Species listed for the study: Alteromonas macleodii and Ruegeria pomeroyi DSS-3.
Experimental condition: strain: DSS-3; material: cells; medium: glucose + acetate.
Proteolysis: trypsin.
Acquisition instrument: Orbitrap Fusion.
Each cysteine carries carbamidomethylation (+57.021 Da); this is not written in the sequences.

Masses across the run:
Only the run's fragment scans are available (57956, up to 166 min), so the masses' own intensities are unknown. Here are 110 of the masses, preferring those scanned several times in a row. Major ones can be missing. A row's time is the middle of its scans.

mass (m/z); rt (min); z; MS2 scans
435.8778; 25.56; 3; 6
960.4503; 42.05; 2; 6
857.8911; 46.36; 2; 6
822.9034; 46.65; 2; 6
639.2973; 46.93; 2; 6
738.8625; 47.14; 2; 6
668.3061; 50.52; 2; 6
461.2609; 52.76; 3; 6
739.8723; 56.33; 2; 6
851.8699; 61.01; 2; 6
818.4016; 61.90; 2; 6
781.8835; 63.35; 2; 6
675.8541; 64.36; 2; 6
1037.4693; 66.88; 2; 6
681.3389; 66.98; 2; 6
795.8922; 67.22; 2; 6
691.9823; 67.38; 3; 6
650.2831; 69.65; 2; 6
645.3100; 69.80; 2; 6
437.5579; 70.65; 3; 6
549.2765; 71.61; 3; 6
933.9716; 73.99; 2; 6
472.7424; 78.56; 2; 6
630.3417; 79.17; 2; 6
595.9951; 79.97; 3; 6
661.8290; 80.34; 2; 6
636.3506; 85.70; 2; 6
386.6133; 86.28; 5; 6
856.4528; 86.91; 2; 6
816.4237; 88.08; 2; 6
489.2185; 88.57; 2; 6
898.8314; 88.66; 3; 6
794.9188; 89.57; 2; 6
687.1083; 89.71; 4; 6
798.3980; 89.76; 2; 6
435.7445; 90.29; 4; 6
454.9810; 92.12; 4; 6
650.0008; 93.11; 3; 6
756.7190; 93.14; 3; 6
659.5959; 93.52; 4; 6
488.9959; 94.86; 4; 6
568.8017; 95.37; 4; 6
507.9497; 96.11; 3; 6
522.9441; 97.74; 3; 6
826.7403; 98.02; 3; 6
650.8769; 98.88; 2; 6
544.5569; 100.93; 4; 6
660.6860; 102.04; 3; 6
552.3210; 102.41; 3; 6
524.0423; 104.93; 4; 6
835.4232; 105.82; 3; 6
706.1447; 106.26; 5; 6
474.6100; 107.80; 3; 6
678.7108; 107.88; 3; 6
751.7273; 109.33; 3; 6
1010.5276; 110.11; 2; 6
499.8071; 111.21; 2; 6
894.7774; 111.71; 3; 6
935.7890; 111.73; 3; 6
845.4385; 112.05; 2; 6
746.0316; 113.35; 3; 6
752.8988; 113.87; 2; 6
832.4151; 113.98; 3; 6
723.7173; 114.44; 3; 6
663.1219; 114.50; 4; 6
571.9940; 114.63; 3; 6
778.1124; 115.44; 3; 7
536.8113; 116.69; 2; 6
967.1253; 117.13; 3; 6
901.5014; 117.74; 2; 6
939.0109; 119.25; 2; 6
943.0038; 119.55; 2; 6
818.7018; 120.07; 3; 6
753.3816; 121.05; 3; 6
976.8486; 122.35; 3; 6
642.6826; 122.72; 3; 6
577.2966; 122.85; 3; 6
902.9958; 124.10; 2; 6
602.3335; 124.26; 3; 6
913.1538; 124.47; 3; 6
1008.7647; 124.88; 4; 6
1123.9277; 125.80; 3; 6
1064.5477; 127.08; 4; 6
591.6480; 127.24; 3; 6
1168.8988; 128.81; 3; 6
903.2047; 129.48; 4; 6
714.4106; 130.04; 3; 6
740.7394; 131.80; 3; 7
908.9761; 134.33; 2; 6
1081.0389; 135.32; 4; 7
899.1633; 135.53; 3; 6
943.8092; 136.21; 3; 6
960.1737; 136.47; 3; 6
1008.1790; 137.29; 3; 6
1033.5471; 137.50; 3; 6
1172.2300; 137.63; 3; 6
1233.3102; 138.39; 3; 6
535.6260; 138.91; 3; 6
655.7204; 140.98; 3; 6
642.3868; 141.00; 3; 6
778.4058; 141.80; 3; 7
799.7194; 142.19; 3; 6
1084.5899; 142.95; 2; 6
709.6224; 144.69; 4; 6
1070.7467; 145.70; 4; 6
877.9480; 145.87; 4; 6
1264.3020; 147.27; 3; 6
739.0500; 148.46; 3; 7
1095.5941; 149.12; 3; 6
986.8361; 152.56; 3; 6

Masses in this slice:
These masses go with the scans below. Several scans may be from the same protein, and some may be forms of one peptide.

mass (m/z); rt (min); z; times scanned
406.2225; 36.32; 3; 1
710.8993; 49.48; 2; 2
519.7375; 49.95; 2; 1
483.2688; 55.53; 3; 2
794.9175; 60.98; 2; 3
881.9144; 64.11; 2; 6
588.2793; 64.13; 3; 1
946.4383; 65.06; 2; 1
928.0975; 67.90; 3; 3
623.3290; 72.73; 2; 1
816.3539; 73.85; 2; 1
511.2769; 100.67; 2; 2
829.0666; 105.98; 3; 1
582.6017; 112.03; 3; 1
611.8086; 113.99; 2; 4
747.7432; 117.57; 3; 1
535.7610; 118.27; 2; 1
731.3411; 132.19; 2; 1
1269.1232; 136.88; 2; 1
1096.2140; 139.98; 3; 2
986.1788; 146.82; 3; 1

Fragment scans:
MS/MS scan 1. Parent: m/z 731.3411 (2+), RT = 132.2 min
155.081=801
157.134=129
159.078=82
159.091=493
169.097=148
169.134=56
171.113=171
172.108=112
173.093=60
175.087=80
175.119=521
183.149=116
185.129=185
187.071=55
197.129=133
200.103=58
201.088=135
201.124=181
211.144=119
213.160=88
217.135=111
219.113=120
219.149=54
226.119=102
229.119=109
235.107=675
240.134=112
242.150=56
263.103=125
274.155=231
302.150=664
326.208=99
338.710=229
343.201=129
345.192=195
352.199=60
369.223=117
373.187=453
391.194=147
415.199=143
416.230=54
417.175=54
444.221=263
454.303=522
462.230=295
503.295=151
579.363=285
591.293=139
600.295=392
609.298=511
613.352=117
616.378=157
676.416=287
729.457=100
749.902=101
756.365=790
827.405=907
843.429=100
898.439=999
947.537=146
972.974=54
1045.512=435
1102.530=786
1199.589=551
Assigned peaks: y8 at 898.439; y7 at 827.405; internal-PG at 155.081; y6 at 756.365; y10 at 1102.530; a2 at 235.107; internal-FPG at 302.150; y11 at 1199.589; y1 at 175.119; y5 at 609.298; y3-H2O at 373.187; y9 at 1045.512; y11²⁺ at 600.295; y4 at 462.230; y4-H2O at 444.221; y3 at 391.194; y5-H2O at 591.293; b2 at 263.103; internal-FA at 219.113; internal-AS at 159.078; b4 at 417.175
Plausible peptides:
1. DFPGFAAFFASER | 99%
From: Acetyltransferase, GNAT family (SPO3247, Q5LNF8)

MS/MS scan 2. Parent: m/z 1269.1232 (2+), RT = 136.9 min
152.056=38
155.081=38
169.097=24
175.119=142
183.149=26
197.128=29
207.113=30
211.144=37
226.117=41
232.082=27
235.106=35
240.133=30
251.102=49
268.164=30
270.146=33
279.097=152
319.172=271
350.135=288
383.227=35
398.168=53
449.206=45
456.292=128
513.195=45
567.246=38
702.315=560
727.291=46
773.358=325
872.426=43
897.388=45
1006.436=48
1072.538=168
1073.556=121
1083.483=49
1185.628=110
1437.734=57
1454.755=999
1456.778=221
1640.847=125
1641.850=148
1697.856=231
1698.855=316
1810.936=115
Assigned peaks: y15 at 1454.755; y7 at 702.315; y8 at 773.358; y17 M+1 at 1698.855; b3 at 350.135; y3 at 319.172; y17 at 1697.856; y11 at 1072.538; b2 at 279.097; y16 M+1 at 1641.850; y1 at 175.119; y16 at 1640.847; y18 at 1810.936; y12 at 1185.628; y15-NH3 at 1437.734; internal-YAY at 398.168; a2 at 251.102; b9 at 1083.483; b6 at 727.291; internal-AYDV at 449.206; b4 at 513.195; b8 at 897.388; y9 at 872.426; internal-APG at 226.117; internal-PG at 155.081; internal-PTAI at 383.227; internal-YA at 235.106; internal-PTA at 270.146; internal-VAP at 268.164; internal-YA-CO at 207.113; internal-AP at 169.097
Plausible peptides:
1. DYAYDVLGWPTAISLVAPGNDGSR | 99%
From: Acetyltransferase, GNAT family (SPO3247, Q5LNF8)

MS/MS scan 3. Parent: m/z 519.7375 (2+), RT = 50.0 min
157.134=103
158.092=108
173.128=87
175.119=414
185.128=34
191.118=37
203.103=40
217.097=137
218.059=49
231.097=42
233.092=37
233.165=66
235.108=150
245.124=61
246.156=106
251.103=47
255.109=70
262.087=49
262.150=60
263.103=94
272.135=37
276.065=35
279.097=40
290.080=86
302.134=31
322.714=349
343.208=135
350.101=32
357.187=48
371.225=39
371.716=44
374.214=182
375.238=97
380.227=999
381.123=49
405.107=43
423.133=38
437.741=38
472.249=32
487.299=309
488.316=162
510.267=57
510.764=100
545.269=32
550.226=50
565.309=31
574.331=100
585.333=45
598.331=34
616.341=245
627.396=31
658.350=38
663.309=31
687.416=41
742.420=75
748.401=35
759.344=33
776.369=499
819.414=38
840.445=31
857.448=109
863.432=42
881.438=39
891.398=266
Assigned peaks: y6 at 776.369; y1 at 175.119; y4 at 487.299; y7 at 891.398; y5 at 616.341; y3 at 374.214; a2 at 235.108; y1-NH3 at 158.092; y2 at 246.156; b2 at 263.103; y3-NH3 at 357.187; internal-DCE at 405.107; b3 at 423.133; y5-H2O at 598.331; y6-NH3 at 759.344
Plausible peptides:
1. FDCEIQAR | 99%
From: Flavin reductase domain protein (SPO1806, Q5LSG2)
Another precursor seems to contribute: YDDRILSR [z=2] - y2 at 262.150; b2 at 279.097; y3 at 375.238; y4 at 488.316; b4 at 550.226; b5 at 663.309

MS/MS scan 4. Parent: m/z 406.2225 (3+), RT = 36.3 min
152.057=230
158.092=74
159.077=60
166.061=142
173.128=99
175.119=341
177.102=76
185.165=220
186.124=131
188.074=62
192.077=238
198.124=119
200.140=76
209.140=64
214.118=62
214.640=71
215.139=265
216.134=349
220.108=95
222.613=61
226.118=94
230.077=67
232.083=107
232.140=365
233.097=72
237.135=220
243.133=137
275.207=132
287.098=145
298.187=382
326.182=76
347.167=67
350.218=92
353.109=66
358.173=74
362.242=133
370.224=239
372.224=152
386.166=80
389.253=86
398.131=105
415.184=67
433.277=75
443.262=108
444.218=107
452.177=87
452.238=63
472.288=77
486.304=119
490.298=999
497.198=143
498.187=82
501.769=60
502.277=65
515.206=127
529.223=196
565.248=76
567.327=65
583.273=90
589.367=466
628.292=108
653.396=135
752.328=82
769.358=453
Assigned peaks: y5 at 490.298; y6 at 589.367; a2 at 215.139; b5 at 529.223; internal-GDN at 287.098; b2 at 243.133; y3 at 362.242; y2 at 275.207; b6 at 628.292; internal-GDNV at 386.166; y5-H2O at 472.288; y4 at 433.277; b4 at 415.184
Plausible peptides:
1. IEGDNVVGASKK | 99%
From: Quaternary amine transport ATP-binding protein (SPO1132, Q5LUC2)

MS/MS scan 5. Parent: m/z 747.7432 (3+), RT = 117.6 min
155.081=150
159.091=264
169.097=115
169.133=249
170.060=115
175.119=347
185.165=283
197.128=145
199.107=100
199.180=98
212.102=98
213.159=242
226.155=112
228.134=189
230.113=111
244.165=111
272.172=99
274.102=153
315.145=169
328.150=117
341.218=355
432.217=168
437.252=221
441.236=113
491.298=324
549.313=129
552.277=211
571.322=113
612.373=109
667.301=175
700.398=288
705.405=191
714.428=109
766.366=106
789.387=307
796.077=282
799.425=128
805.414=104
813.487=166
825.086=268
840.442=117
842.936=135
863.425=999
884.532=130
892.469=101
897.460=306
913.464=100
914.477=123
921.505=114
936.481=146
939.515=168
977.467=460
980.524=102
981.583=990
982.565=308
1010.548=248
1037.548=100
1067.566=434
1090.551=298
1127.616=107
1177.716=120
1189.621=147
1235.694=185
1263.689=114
Assigned peaks: y7 at 863.425; y8 at 977.467; b3 at 341.218; y1 at 175.119; y9 at 1090.551; a2 at 185.165; b2 at 213.159; y3 at 437.252; y4 at 552.277; y5 at 667.301; y7²⁺ at 432.217; b9 at 939.515; y10 at 1189.621; internal-PTE at 328.150; b9-H2O at 921.505; internal-PTEI at 441.236; b6 at 612.373; y6 at 766.366
Plausible peptides:
1. IVQIGTPTEIVLNPVDDYVR | 99%
From: Quaternary amine transport ATP-binding protein (SPO1132, Q5LUC2)

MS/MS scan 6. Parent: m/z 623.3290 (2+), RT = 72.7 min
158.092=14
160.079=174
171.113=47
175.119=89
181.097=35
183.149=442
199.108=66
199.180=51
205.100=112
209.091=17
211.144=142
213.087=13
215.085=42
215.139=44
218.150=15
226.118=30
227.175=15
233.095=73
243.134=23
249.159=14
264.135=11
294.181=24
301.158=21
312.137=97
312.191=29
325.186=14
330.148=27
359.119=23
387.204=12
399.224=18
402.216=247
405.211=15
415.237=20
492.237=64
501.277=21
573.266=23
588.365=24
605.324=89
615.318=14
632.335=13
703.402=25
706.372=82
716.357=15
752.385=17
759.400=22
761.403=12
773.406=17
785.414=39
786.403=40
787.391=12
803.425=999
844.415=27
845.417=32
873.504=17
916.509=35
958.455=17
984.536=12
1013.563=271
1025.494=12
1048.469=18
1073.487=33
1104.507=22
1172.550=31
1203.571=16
Assigned peaks: y7 at 803.425; internal-PI-CO at 183.149; y9 at 1013.563; y7²⁺ at 402.216; internal-PI at 211.144; a2 at 205.100; b3-H2O at 312.137; y1 at 175.119; y5 at 605.324; y6 at 706.372; b2 at 233.095; internal-TP at 199.108; y4 at 492.237; internal-TP-CO at 171.113; internal-TI at 215.139; b2-H2O at 215.085; y7-NH3 at 786.403; y7-H2O at 785.414; y8 at 916.509; internal-TP-H2O at 181.097; internal-TPI at 312.191; b3 at 330.148; internal-TPI-H2O at 294.181; internal-PTIS at 399.224; y3 at 405.211; y1-NH3 at 158.092
Plausible peptides:
1. MTPIPTISTER | 99%
From: Acetyltransferase, GNAT family (SPO3247, Q5LNF8)

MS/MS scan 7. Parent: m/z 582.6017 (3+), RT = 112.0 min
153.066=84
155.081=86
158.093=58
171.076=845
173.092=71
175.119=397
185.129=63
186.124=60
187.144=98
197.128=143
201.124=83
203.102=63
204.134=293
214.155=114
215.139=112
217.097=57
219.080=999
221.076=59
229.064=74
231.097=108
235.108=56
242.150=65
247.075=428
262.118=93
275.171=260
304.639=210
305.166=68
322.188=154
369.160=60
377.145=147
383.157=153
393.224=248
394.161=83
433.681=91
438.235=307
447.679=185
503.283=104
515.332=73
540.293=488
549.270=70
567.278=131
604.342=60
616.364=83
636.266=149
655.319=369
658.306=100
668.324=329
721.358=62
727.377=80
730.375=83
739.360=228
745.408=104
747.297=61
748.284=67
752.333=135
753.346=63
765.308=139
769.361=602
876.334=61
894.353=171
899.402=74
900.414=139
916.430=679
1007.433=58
Assigned peaks: none
Plausible peptides: unassigned
Some peaks fit a peptide that may have been co-isolated: DMFNDFAFR [z=2] - y1 at 175.119; b2 at 247.075; y2 at 322.188; y3 at 393.224; y4 at 540.293; y5 at 655.319; y6 at 769.361; y7 at 916.430

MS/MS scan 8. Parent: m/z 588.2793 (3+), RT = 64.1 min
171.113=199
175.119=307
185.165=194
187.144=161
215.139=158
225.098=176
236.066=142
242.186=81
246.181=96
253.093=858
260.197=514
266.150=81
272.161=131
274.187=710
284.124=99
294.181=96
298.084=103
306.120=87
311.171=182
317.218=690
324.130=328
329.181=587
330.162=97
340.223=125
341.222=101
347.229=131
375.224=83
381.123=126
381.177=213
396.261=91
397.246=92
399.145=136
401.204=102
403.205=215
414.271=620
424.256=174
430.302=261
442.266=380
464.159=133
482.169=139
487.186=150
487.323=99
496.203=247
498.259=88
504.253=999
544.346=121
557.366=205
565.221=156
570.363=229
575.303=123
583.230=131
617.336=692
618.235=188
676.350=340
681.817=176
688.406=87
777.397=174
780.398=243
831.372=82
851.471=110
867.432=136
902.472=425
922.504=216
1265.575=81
Assigned peaks: y4 at 504.253; y5 at 617.336; internal-ITN at 329.181; y1 at 175.119; internal-PPADD at 496.203; y6 at 780.398; y3 at 403.205; internal-DAPP at 381.177; internal-ITN-H2O at 311.171; y12²⁺ at 681.817; a2 at 187.144; b2 at 215.139; y7 at 867.432; b4 at 401.204; internal-DAP at 284.124; b5 at 498.259; y11 at 1265.575; internal-APP at 266.150
Plausible peptides:
1. ITDAPPADDSYITNNR | 99%
From: Uncharacterized protein (SPO3431, Q5LMY1)
Another precursor seems to contribute: DHAYMPITVK [z=2] - y2 at 246.181; b2 at 253.093; b3 at 324.130; y3 at 347.229; y5 at 557.366; b5 at 618.235; y6 at 688.406; y7 at 851.471; y8 at 922.504

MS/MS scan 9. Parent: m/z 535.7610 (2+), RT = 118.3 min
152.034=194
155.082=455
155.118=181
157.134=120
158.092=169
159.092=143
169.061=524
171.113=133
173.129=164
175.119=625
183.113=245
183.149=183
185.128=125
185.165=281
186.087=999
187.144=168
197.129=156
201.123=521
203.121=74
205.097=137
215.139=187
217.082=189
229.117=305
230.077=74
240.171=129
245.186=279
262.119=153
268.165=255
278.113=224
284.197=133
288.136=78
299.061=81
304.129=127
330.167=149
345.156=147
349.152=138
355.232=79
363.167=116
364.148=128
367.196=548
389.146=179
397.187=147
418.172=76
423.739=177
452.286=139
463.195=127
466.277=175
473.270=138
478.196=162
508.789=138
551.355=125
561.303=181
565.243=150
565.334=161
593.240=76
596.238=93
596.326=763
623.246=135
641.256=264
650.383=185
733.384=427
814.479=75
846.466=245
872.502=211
Assigned peaks: b2 at 186.087; b2-NH3 at 169.061; y2 at 245.186; b4-NH3 at 389.146; a2 at 158.092; b3 at 349.152; b5 at 463.195; b6-NH3 at 593.240
Plausible peptides:
1. GQYGGFTDLL | 90%
From: Flavin reductase domain protein (SPO1806, Q5LSG2)

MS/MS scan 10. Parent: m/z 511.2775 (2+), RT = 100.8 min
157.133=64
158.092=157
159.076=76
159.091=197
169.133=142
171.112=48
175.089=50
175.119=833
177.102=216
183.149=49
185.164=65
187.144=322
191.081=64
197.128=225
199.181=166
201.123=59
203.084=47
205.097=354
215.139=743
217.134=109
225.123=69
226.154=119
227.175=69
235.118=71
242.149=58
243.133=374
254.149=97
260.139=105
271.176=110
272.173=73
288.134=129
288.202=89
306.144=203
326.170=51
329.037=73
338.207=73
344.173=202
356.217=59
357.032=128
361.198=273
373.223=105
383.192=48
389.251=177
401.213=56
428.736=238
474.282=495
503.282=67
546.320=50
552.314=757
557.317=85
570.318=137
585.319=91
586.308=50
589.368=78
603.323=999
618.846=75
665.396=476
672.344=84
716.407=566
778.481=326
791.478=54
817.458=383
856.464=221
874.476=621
Assigned peaks: y4 at 603.323; y1 at 175.119; internal-TL at 215.139; y7 at 874.476; y5 at 716.407; y3 at 474.282; y6 at 817.458; b2 at 205.097; internal-TL-CO at 187.144; y2 at 361.198; y7-H2O²⁺ at 428.736; internal-TL-H2O at 197.128; y7-H2O at 856.464; a2 at 177.102; b3 at 306.144; y2-NH3 at 344.173; imm. W at 159.091; y1-NH3 at 158.092; b3-H2O at 288.134; y4-H2O at 585.319; internal-GT at 159.076
Plausible peptides:
1. FGTLEIWR | 99%
From: Acetyltransferase, GNAT family (SPO3247, Q5LNF8)
Another precursor seems to contribute: ELLIYTLR [z=2] - b2 at 243.133; y2 at 288.202; b3 at 356.217; y3 at 389.251; y4 at 552.314; y5 at 665.396; y6 at 778.481

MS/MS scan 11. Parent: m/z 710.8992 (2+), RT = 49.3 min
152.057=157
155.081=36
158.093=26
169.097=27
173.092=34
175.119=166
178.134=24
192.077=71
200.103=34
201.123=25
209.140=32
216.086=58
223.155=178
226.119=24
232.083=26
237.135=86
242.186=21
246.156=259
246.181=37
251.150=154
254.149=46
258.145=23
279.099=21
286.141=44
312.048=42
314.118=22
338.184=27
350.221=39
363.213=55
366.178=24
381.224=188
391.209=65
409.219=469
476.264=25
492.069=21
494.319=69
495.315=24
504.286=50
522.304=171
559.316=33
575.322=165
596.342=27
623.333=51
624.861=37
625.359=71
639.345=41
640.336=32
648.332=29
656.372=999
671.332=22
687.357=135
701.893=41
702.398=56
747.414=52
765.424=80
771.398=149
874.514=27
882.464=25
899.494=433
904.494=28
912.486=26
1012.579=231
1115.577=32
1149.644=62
Assigned peaks: y6 at 656.372; b4 at 409.219; y8 at 899.494; y2 at 246.156; y9 at 1012.579; a4 at 381.224; internal-HI-CO at 223.155; b5 at 522.304; y1 at 175.119; y10²⁺ at 575.322; internal-HI at 251.150; y7 at 771.398; internal-VH at 237.135; b7 at 765.424; b4-H2O at 391.209; y10 at 1149.644; p-H2O²⁺ M+1 at 702.398; b7-H2O at 747.414; b3-H2O at 254.149; y6-NH3 at 639.345; p-H2O²⁺ at 701.893; internal-VHI at 350.221; y11²⁺ at 624.861; b2-H2O at 155.081; b2 at 173.092; y5 at 559.316; internal-VH-CO at 209.140; internal-PA at 169.097; internal-TVH at 338.184; y1-NH3 at 158.093; y8-NH3 at 882.464; internal-TV at 201.123; internal-IK at 242.186
Plausible peptides:
1. ATVHIKDPALEAR | 99%
From: Uncharacterized protein (SPO3431, Q5LMY1)

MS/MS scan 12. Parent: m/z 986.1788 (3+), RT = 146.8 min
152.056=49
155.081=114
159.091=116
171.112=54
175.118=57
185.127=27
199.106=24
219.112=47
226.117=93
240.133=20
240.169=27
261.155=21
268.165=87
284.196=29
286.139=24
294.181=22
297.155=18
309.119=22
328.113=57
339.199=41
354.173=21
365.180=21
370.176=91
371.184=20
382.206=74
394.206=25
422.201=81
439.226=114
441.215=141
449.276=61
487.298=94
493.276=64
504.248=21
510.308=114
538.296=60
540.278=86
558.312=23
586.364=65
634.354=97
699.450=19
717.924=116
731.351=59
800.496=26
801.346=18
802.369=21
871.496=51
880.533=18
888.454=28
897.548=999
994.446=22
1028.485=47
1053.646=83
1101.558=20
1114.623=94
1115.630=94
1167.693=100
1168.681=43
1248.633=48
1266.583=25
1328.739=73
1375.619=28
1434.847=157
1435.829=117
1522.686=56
Assigned peaks: y9 at 897.548; y15 at 1434.847; imm. W at 159.091; y15²⁺ at 717.924; internal-PG at 155.081; internal-PGLNG at 439.226; y12 at 1167.693; y5 at 487.298; internal-APG at 226.117; internal-PGL at 268.165; y11 at 1053.646; internal-PGLN at 382.206; y6 at 586.364; y9²⁺ at 449.276; internal-PGLNGV at 538.296; y1 at 175.118; b14 at 1522.686; internal-GL at 171.112; b2 at 219.112; internal-APGL at 339.199; internal-AL at 185.127; y8 at 800.496; internal-LDG at 286.139; internal-PT at 199.106; b9 at 994.446; b5 at 504.248; y7 at 699.450; y9-NH3 at 880.533
Plausible peptides:
1. FALDGLDFDGVDWAPGLNGVPTLVGALAR | 90%
From: Flavin reductase domain protein (SPO1806, Q5LSG2)

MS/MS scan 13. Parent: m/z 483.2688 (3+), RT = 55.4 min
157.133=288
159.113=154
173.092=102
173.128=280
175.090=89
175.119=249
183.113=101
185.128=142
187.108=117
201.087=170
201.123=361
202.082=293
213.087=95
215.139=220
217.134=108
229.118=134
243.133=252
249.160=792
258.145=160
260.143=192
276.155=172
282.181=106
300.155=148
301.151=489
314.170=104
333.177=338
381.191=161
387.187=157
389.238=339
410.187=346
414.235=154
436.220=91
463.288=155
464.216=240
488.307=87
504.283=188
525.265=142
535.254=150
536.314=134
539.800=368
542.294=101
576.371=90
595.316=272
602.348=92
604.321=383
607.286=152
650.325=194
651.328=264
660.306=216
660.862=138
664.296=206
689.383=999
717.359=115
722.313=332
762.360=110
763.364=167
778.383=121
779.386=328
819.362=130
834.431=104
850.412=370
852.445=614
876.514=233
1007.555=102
Assigned peaks: none
Plausible peptides: no reliable match

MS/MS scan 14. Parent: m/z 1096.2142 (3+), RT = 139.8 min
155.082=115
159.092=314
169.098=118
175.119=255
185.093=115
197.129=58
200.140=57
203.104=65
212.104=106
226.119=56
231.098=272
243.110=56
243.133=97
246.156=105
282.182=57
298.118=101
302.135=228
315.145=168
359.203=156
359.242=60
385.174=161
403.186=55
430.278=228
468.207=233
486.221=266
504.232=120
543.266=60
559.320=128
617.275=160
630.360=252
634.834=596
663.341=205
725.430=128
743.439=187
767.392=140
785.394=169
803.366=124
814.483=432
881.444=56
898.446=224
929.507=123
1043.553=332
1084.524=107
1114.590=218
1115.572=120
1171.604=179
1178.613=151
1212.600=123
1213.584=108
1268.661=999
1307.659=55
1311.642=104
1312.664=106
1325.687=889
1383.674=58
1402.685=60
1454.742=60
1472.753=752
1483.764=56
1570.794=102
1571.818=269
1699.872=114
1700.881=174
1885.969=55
Assigned peaks: y13 at 1268.661; y14 at 1325.687; y15 at 1472.753; y13²⁺ at 634.834; y8 at 814.483; y10 at 1043.553; imm. W at 159.092; b2 at 231.098; y16 at 1571.818; b5-H2O at 486.221; y1 at 175.119; y6 at 630.360; y4 at 430.278; b3 at 302.135; y11 at 1114.590; y14²⁺ at 663.341; y7 at 743.439; y12 at 1171.604; y17 M+1 at 1700.881; internal-WQ at 315.145; b4-H2O at 385.174; b8-H2O at 767.392; y5 at 559.320; y7-H2O at 725.430; y9 at 929.507; b5 at 504.232; internal-PA at 169.098; internal-GP at 155.082; y17 at 1699.872; internal-GPG at 212.104; y2 at 246.156; a2 at 203.104; y3 at 359.242; y15-H2O at 1454.742; b13-H2O at 1383.674; internal-PAI at 282.182; internal-QN at 243.110; internal-PGA at 226.119; y18 at 1885.969; b4 at 403.186; y14-H2O at 1307.659
Plausible peptides:
1. TEATTPAITCQNLWQVFGPGANDALAEALAR | 99%
From: Quaternary amine transport ATP-binding protein (SPO1132, Q5LUC2)

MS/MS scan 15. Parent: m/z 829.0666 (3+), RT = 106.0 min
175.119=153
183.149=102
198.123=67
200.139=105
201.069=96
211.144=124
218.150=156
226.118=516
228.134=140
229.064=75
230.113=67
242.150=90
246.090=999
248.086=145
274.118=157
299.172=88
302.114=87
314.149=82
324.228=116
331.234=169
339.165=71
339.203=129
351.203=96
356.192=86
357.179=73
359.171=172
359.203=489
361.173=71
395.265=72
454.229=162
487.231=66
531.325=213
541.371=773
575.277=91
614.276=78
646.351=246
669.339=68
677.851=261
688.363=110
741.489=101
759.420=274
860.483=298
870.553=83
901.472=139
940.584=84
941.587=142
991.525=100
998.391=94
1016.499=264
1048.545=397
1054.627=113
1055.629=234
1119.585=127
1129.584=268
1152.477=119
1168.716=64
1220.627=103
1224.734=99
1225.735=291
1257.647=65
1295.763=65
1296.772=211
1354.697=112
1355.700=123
Assigned peaks: y10 at 1048.545; y8 at 860.483; y6 at 646.351; y5 at 531.325; y1 at 175.119; b3 at 228.134; y11 at 1119.585; b12 at 1152.477; a3 at 200.139; y12 at 1220.627; y9 at 991.525; b6 at 614.276; b4 at 357.179; b4-H2O at 339.165; internal-TAG at 230.113
Plausible peptides:
1. AGVEEQGPDDPGLTAGMTLDTALAR | 99%
From: Quaternary amine transport ATP-binding protein (SPO1132, Q5LUC2)
Another precursor seems to contribute: MNIAGLNAQTVPILAK [z=2] - y2 at 218.150; b2 at 246.090; y3 at 331.234; b5 at 487.231; y5 at 541.371; y7 at 741.489; y9 at 940.584; y10 at 1054.627; y12 at 1224.734; y13 at 1295.763

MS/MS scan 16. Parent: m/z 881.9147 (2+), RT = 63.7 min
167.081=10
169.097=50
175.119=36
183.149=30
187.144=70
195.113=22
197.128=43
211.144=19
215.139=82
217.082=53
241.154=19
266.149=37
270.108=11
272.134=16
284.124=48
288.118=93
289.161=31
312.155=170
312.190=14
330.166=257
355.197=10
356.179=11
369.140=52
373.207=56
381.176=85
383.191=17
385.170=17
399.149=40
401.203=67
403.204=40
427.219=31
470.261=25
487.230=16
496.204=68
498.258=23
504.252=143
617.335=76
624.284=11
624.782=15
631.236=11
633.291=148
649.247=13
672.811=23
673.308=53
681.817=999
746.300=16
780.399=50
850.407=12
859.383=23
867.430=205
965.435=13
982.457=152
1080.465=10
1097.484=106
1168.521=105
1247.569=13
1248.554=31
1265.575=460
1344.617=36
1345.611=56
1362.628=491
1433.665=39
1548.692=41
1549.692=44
Same neutral mass as scan 8, in a different charge state and at about the same time. Shared peaks include scan 8's y1, y3, y4, y5, y6, y7, y11 and y12²⁺.
Assigned peaks: y12²⁺ at 681.817; y12 at 1362.628; y11 at 1265.575; b3 at 330.166; y7 at 867.430; b3-H2O at 312.155; y8 at 982.457; y11²⁺ at 633.291; y4 at 504.252; y9 at 1097.484; y10 at 1168.521; internal-TDA at 288.118; internal-DAPP at 381.176; b2 at 215.139; y5 at 617.335; a2 at 187.144; internal-PPADD at 496.204; b4 at 401.203; a4 at 373.207; y12-NH3 at 1345.611; internal-TD at 217.082; y12-NH3²⁺ at 673.308; internal-AP at 169.097; y6 at 780.399; internal-DAP at 284.124; y14 M+1 at 1549.692; b2-H2O at 197.128; y14 at 1548.692; internal-PADD at 399.149; y3 at 403.204; y13 at 1433.665; internal-APP at 266.149; y1 at 175.119; y12-H2O at 1344.617; y11-NH3 at 1248.554; y2 at 289.161; a5 at 470.261; y12-H2O²⁺ at 672.811; b5 at 498.258; internal-PP at 195.113; internal-TDAP at 385.170; b4-H2O at 383.191; y2-NH3 at 272.134; y4-NH3 at 487.230; y11-NH3²⁺ at 624.782; y11-H2O at 1247.569; internal-PADDSY at 649.247; y7-NH3 at 850.407; internal-TDA-H2O at 270.108; y11-H2O²⁺ at 624.284; y9-NH3 at 1080.465
Plausible peptides:
1. ITDAPPADDSYITNNR | 99%
From: Uncharacterized protein (SPO3431, Q5LMY1)

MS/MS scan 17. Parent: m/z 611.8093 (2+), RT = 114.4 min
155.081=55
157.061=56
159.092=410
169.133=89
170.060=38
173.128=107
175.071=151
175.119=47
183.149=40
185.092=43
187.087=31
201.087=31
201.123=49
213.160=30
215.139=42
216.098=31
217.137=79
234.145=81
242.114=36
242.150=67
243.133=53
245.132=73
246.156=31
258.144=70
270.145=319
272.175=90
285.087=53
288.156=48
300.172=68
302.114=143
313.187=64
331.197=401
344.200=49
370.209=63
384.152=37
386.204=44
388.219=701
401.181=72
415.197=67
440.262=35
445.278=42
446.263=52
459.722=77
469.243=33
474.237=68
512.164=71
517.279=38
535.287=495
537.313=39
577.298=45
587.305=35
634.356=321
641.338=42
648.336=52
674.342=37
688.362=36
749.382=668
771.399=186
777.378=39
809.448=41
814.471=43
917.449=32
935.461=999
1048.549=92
Assigned peaks: y8 at 935.461; y4 at 388.219; y7 at 749.382; y5 at 535.287; imm. W at 159.092; y3 at 331.197; y6 at 634.356; b3-H2O at 270.145; b2 at 175.071; internal-WD at 302.114; internal-SI-CO at 173.128; y9 at 1048.549; internal-IW-CO at 272.175; y2 at 234.145; y8-NH3²⁺ at 459.722; internal-WDV at 401.181; b4 at 474.237; internal-IW at 300.172; internal-IWD at 415.197; y3-H2O at 313.187; y4-H2O at 370.209; b2-H2O at 157.061; internal-GP at 155.081; internal-SI at 201.123; b3 at 288.156; internal-PS at 185.092; y5-H2O at 517.279; internal-GPS at 242.114; y8-H2O at 917.449
Plausible peptides:
1. SSIWDVFGPSK | 99%
From: Uncharacterized protein (SPO3431, Q5LMY1)

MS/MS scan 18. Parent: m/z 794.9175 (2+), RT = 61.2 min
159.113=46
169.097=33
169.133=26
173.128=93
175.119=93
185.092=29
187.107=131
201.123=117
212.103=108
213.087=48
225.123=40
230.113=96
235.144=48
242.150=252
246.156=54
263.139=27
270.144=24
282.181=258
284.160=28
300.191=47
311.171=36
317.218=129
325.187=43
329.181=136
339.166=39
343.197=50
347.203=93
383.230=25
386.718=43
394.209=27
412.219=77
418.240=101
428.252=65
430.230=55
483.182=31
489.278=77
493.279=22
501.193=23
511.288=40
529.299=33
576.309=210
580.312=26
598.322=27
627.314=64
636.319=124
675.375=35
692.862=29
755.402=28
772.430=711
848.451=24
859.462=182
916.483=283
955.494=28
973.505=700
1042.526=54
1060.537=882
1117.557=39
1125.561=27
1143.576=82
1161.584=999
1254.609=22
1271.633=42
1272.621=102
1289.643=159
Assigned peaks: y13 at 1161.584; y12 at 1060.537; y8 at 772.430; y11 at 973.505; y10 at 916.483; b3-H2O at 282.181; internal-LQ at 242.150; y6 at 576.309; y9 at 859.462; y14 at 1289.643; internal-SLQ at 329.181; b2 at 187.107; y14-H2O²⁺ at 636.319; internal-SL at 201.123; internal-QT-H2O at 212.103; y14-NH3 at 1272.621; y4 at 418.240; internal-QT at 230.113; internal-SL-CO at 173.128; y1 at 175.119; y3 at 347.203; y13-H2O at 1143.576; y5 at 489.278; b4 at 428.252; y9²⁺ at 430.230; y2 at 246.156; y12-H2O at 1042.526; internal-LQT at 343.197; b3 at 300.191; a2 at 159.113; y8²⁺ at 386.718; internal-LQT-H2O at 325.187; y14-H2O at 1271.633; b5-H2O at 511.288; internal-SLQ-H2O at 311.171; y7 at 675.375; b5 at 529.299; b2-H2O at 169.097; y15-H2O²⁺ at 692.862; internal-SP at 185.092; internal-SPV at 284.160; y11-H2O at 955.494; y8-NH3 at 755.402; b6-H2O at 598.322
Plausible peptides:
1. VSLQTSGGSPVSAATAR | 99%
From: Uncharacterized protein (SPO3431, Q5LMY1)

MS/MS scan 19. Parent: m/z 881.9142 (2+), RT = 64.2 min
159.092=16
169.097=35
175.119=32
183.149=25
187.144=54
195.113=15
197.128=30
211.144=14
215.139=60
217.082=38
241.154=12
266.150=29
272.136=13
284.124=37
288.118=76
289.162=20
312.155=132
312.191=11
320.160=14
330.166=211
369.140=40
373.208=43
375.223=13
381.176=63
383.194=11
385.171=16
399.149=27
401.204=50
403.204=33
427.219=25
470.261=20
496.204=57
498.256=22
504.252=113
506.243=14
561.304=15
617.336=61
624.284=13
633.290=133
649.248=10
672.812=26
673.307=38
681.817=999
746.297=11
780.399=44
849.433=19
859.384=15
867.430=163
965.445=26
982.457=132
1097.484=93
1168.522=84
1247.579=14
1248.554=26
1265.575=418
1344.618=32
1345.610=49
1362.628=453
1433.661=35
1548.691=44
Same precursor as scan 16. Recurring here: scan 16's y9, y10, y11, y11²⁺, y12, y12²⁺, y13 and y14.
Assigned peaks: y12²⁺ at 681.817; y12 at 1362.628; y11 at 1265.575; b3 at 330.166; y7 at 867.430; y11²⁺ at 633.290; b3-H2O at 312.155; y8 at 982.457; y4 at 504.252; y9 at 1097.484; y10 at 1168.522; internal-TDA at 288.118; internal-DAPP at 381.176; y5 at 617.336; b2 at 215.139; internal-PPADD at 496.204; a2 at 187.144; b4 at 401.204; y12-NH3 at 1345.610; y6 at 780.399; y14 at 1548.691; a4 at 373.208; y12-NH3²⁺ at 673.307; internal-TD at 217.082; internal-DAP at 284.124; internal-AP at 169.097; y13 at 1433.661; y3 at 403.204; y1 at 175.119; y12-H2O at 1344.618; b2-H2O at 197.128; internal-APP at 266.150; internal-PADD at 399.149; y11-NH3 at 1248.554; y12-H2O²⁺ at 672.812; b5 at 498.256; y2 at 289.162; a5 at 470.261; internal-TDAP at 385.171; internal-PP at 195.113; y11-H2O²⁺ at 624.284; y2-NH3 at 272.136; b4-H2O at 383.194; internal-PADDSY at 649.248
Plausible peptides:
1. ITDAPPADDSYITNNR | 99%
From: Uncharacterized protein (SPO3431, Q5LMY1)

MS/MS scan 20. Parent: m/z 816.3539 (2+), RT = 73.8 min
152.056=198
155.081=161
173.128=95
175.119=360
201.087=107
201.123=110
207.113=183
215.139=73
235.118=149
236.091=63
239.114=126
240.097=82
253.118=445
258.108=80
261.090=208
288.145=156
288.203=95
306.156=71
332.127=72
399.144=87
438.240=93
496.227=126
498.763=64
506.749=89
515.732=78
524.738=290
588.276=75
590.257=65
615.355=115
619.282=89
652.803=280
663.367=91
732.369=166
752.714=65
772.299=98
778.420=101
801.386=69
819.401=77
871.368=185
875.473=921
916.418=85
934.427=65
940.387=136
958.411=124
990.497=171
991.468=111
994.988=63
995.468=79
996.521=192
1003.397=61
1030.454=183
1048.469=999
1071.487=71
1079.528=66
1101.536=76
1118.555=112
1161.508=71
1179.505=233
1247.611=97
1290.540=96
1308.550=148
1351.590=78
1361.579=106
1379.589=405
Assigned peaks: b11 at 1048.469; y2 at 253.118; b14 at 1379.589; b11²⁺ at 524.738; b12 at 1179.505; internal-ME at 261.090; b11-H2O at 1030.454; b7 at 732.369; b3-H2O at 288.145; b2 at 235.118; b13 at 1308.550; b10²⁺ at 496.227; internal-LS at 201.123; internal-EA at 201.087; b14-H2O at 1361.579; b13-H2O at 1290.540; internal-LS-CO at 173.128; b6 at 619.282; b9-H2O at 916.418; a14 at 1351.590; b11-H2O²⁺ at 515.732; b8 at 819.401; internal-MEA at 332.127; b12-H2O at 1161.508; b3 at 306.156; b8-H2O at 801.386; b12²⁺ at 590.257; b9 at 934.427
Plausible peptides:
1. HPAPSELSDGGMEAYA | 99%
From: Acetyltransferase, GNAT family (SPO3247, Q5LNF8)
Another precursor seems to contribute: THCQTSGVSLQEQDPYNNVIR [z=3] - y1 at 175.119; b2 at 239.114; y2 at 288.203; b3 at 399.144; y5 at 615.355; b7 at 772.299; y6 at 778.420; b8 at 871.368; y7 at 875.473; b9 at 958.411; y8 at 990.497; b10 at 1071.487; y9 at 1118.555

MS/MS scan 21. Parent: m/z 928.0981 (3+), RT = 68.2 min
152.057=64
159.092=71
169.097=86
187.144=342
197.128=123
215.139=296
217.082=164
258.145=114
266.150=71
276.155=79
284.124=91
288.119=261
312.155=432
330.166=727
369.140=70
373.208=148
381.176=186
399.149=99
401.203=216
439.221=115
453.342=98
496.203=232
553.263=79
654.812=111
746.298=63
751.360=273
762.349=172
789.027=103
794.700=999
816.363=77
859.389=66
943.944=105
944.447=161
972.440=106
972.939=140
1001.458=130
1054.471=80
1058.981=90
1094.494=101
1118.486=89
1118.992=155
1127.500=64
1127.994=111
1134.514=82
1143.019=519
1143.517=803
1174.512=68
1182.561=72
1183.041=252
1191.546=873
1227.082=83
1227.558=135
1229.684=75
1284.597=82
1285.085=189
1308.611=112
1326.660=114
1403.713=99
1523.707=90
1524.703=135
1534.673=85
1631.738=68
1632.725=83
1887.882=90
Compared with scan 8, the neutral mass is about 1019.46 Da heavier. Recurring here: scan 8's b2 and b4. Shifted by that mass, divided by the ion's charge: scan 8's y4 to 1523.707 (y13 here), y12²⁺ to 1191.546 (y21²⁺ here).
Assigned peaks: y21²⁺ at 1191.546; y20²⁺ M+1 at 1143.517; b3 at 330.166; y20²⁺ at 1143.019; b3-H2O at 312.155; a2 at 187.144; b2 at 215.139; y6 at 751.360; internal-TDA at 288.119; y21-NH3²⁺ at 1183.041; internal-PPADD at 496.203; b4 at 401.203; internal-DAPP at 381.176; y13²⁺ at 762.349; internal-TD at 217.082; y16²⁺ M+1 at 944.447; a4 at 373.208; b18-NH3²⁺ M+1 at 972.939; y13 M+1 at 1524.703; y17²⁺ at 1001.458; b2-H2O at 197.128; y3 at 439.221; y2-H2O at 258.145; y11 at 1308.611; y11²⁺ at 654.812; b18-NH3²⁺ at 972.440; y16²⁺ at 943.944; y19²⁺ at 1094.494; internal-PADD at 399.149; internal-DAP at 284.124; y18²⁺ at 1058.981; y13 at 1523.707; internal-AP at 169.097; y20-NH3²⁺ at 1134.514; y4 at 553.263; y2 at 276.155; internal-APP at 266.150
Plausible peptides:
1. ITDAPPADDSYITNNRESAPTNYEK | 99%
From: Uncharacterized protein (SPO3431, Q5LMY1)

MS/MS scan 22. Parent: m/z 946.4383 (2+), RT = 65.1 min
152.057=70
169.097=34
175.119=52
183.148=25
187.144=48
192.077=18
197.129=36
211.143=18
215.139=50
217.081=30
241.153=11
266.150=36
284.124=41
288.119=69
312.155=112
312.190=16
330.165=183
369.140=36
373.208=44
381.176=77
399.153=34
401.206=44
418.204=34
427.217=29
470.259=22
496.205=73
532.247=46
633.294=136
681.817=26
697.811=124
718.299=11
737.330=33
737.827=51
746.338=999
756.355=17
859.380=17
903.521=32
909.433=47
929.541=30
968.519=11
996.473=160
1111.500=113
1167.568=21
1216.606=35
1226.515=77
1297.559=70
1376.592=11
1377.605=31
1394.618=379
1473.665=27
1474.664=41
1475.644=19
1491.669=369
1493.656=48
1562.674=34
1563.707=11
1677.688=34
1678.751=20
Compared with scan 8, the neutral mass is about 129.05 Da heavier. Shared peaks include scan 8's b2 and b4. Shifted by that mass: scan 8's y3 to 532.247 (y4 here), y4 to 633.294 (y5 here), y6 to 909.433 (y7 here), y7 to 996.473 (y8 here), y11 to 1394.618 (y12 here).
Assigned peaks: y13²⁺ at 746.338; y12 at 1394.618; y13 at 1491.669; b3 at 330.165; y8 at 996.473; y5 at 633.294; y12²⁺ at 697.811; y9 at 1111.500; b3-H2O at 312.155; internal-DAPP at 381.176; internal-PPADD at 496.205; y11 at 1297.559; internal-TDA at 288.119; y13-NH3²⁺ at 737.827; b2 at 215.139; a2 at 187.144; y7 at 909.433; y4 at 532.247; a4 at 373.208; b4 at 401.206; b14 at 1474.664; internal-DAP at 284.124; internal-APP at 266.150; b2-H2O at 197.129; y3 at 418.204; internal-PADD at 399.153; internal-AP at 169.097; y13-H2O²⁺ at 737.330; internal-TD at 217.081; y13-H2O at 1473.665
Plausible peptides:
1. ITDAPPADDSYITNNRE | 99%
From: Uncharacterized protein (SPO3431, Q5LMY1)

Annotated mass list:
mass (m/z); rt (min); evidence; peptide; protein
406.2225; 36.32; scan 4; IEGDNVVGASKK; Quaternary amine transport ATP-binding protein (Q5LUC2)
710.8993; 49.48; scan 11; ATVHIKDPALEAR; Uncharacterized protein (Q5LMY1)
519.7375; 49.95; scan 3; FDCEIQAR; Flavin reductase domain protein (Q5LSG2)
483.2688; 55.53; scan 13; no label; -
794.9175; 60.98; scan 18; VSLQTSGGSPVSAATAR; Uncharacterized protein (Q5LMY1)
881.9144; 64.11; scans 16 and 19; ITDAPPADDSYITNNR; Uncharacterized protein (Q5LMY1)
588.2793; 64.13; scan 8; ITDAPPADDSYITNNR; Uncharacterized protein (Q5LMY1)
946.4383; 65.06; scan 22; ITDAPPADDSYITNNRE; Uncharacterized protein (Q5LMY1)
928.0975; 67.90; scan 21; ITDAPPADDSYITNNRESAPTNYEK; Uncharacterized protein (Q5LMY1)
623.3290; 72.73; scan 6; MTPIPTISTER; Acetyltransferase, GNAT family (Q5LNF8)
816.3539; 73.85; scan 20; HPAPSELSDGGMEAYA; Acetyltransferase, GNAT family (Q5LNF8)
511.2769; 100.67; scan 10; FGTLEIWR; Acetyltransferase, GNAT family (Q5LNF8)
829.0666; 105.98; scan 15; AGVEEQGPDDPGLTAGMTLDTALAR; Quaternary amine transport ATP-binding protein (Q5LUC2)
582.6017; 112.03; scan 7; no label; -
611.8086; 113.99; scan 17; SSIWDVFGPSK; Uncharacterized protein (Q5LMY1)
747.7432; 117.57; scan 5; IVQIGTPTEIVLNPVDDYVR; Quaternary amine transport ATP-binding protein (Q5LUC2)
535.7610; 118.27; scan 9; GQYGGFTDLL; Flavin reductase domain protein (Q5LSG2)
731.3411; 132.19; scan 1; DFPGFAAFFASER; Acetyltransferase, GNAT family (Q5LNF8)
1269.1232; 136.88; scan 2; DYAYDVLGWPTAISLVAPGNDGSR; Acetyltransferase, GNAT family (Q5LNF8)
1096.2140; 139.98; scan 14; TEATTPAITCQNLWQVFGPGANDALAEALAR; Quaternary amine transport ATP-binding protein (Q5LUC2)
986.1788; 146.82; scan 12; FALDGLDFDGVDWAPGLNGVPTLVGALAR; Flavin reductase domain protein (Q5LSG2)

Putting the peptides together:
- Scans 1, 2, 6, 10 and 20: 5 peptides of Acetyltransferase, GNAT family (SPO3247, Q5LNF8). These scans cover residues 1-11, 21-33, 115-138 and 157-180 of its 180 residues.
- Scans 3, 9 and 12: 3 peptides of Flavin reductase domain protein (SPO1806, Q5LSG2). These scans cover residues 92-128 and 157-166 of its 166 residues.
- Scans 4, 5, 14 and 15: 4 peptides of Quaternary amine transport ATP-binding protein (SPO1132, Q5LUC2). These scans cover residues 2-32, 96-107, 252-271 and 291-315 of its 350 residues.
- Scans 8, 11, 16, 17, 18, 19, 21 and 22: 6 peptides of Uncharacterized protein (SPO3431, Q5LMY1). These scans cover residues 31-66, 116-128 and 132-148 of its 168 residues.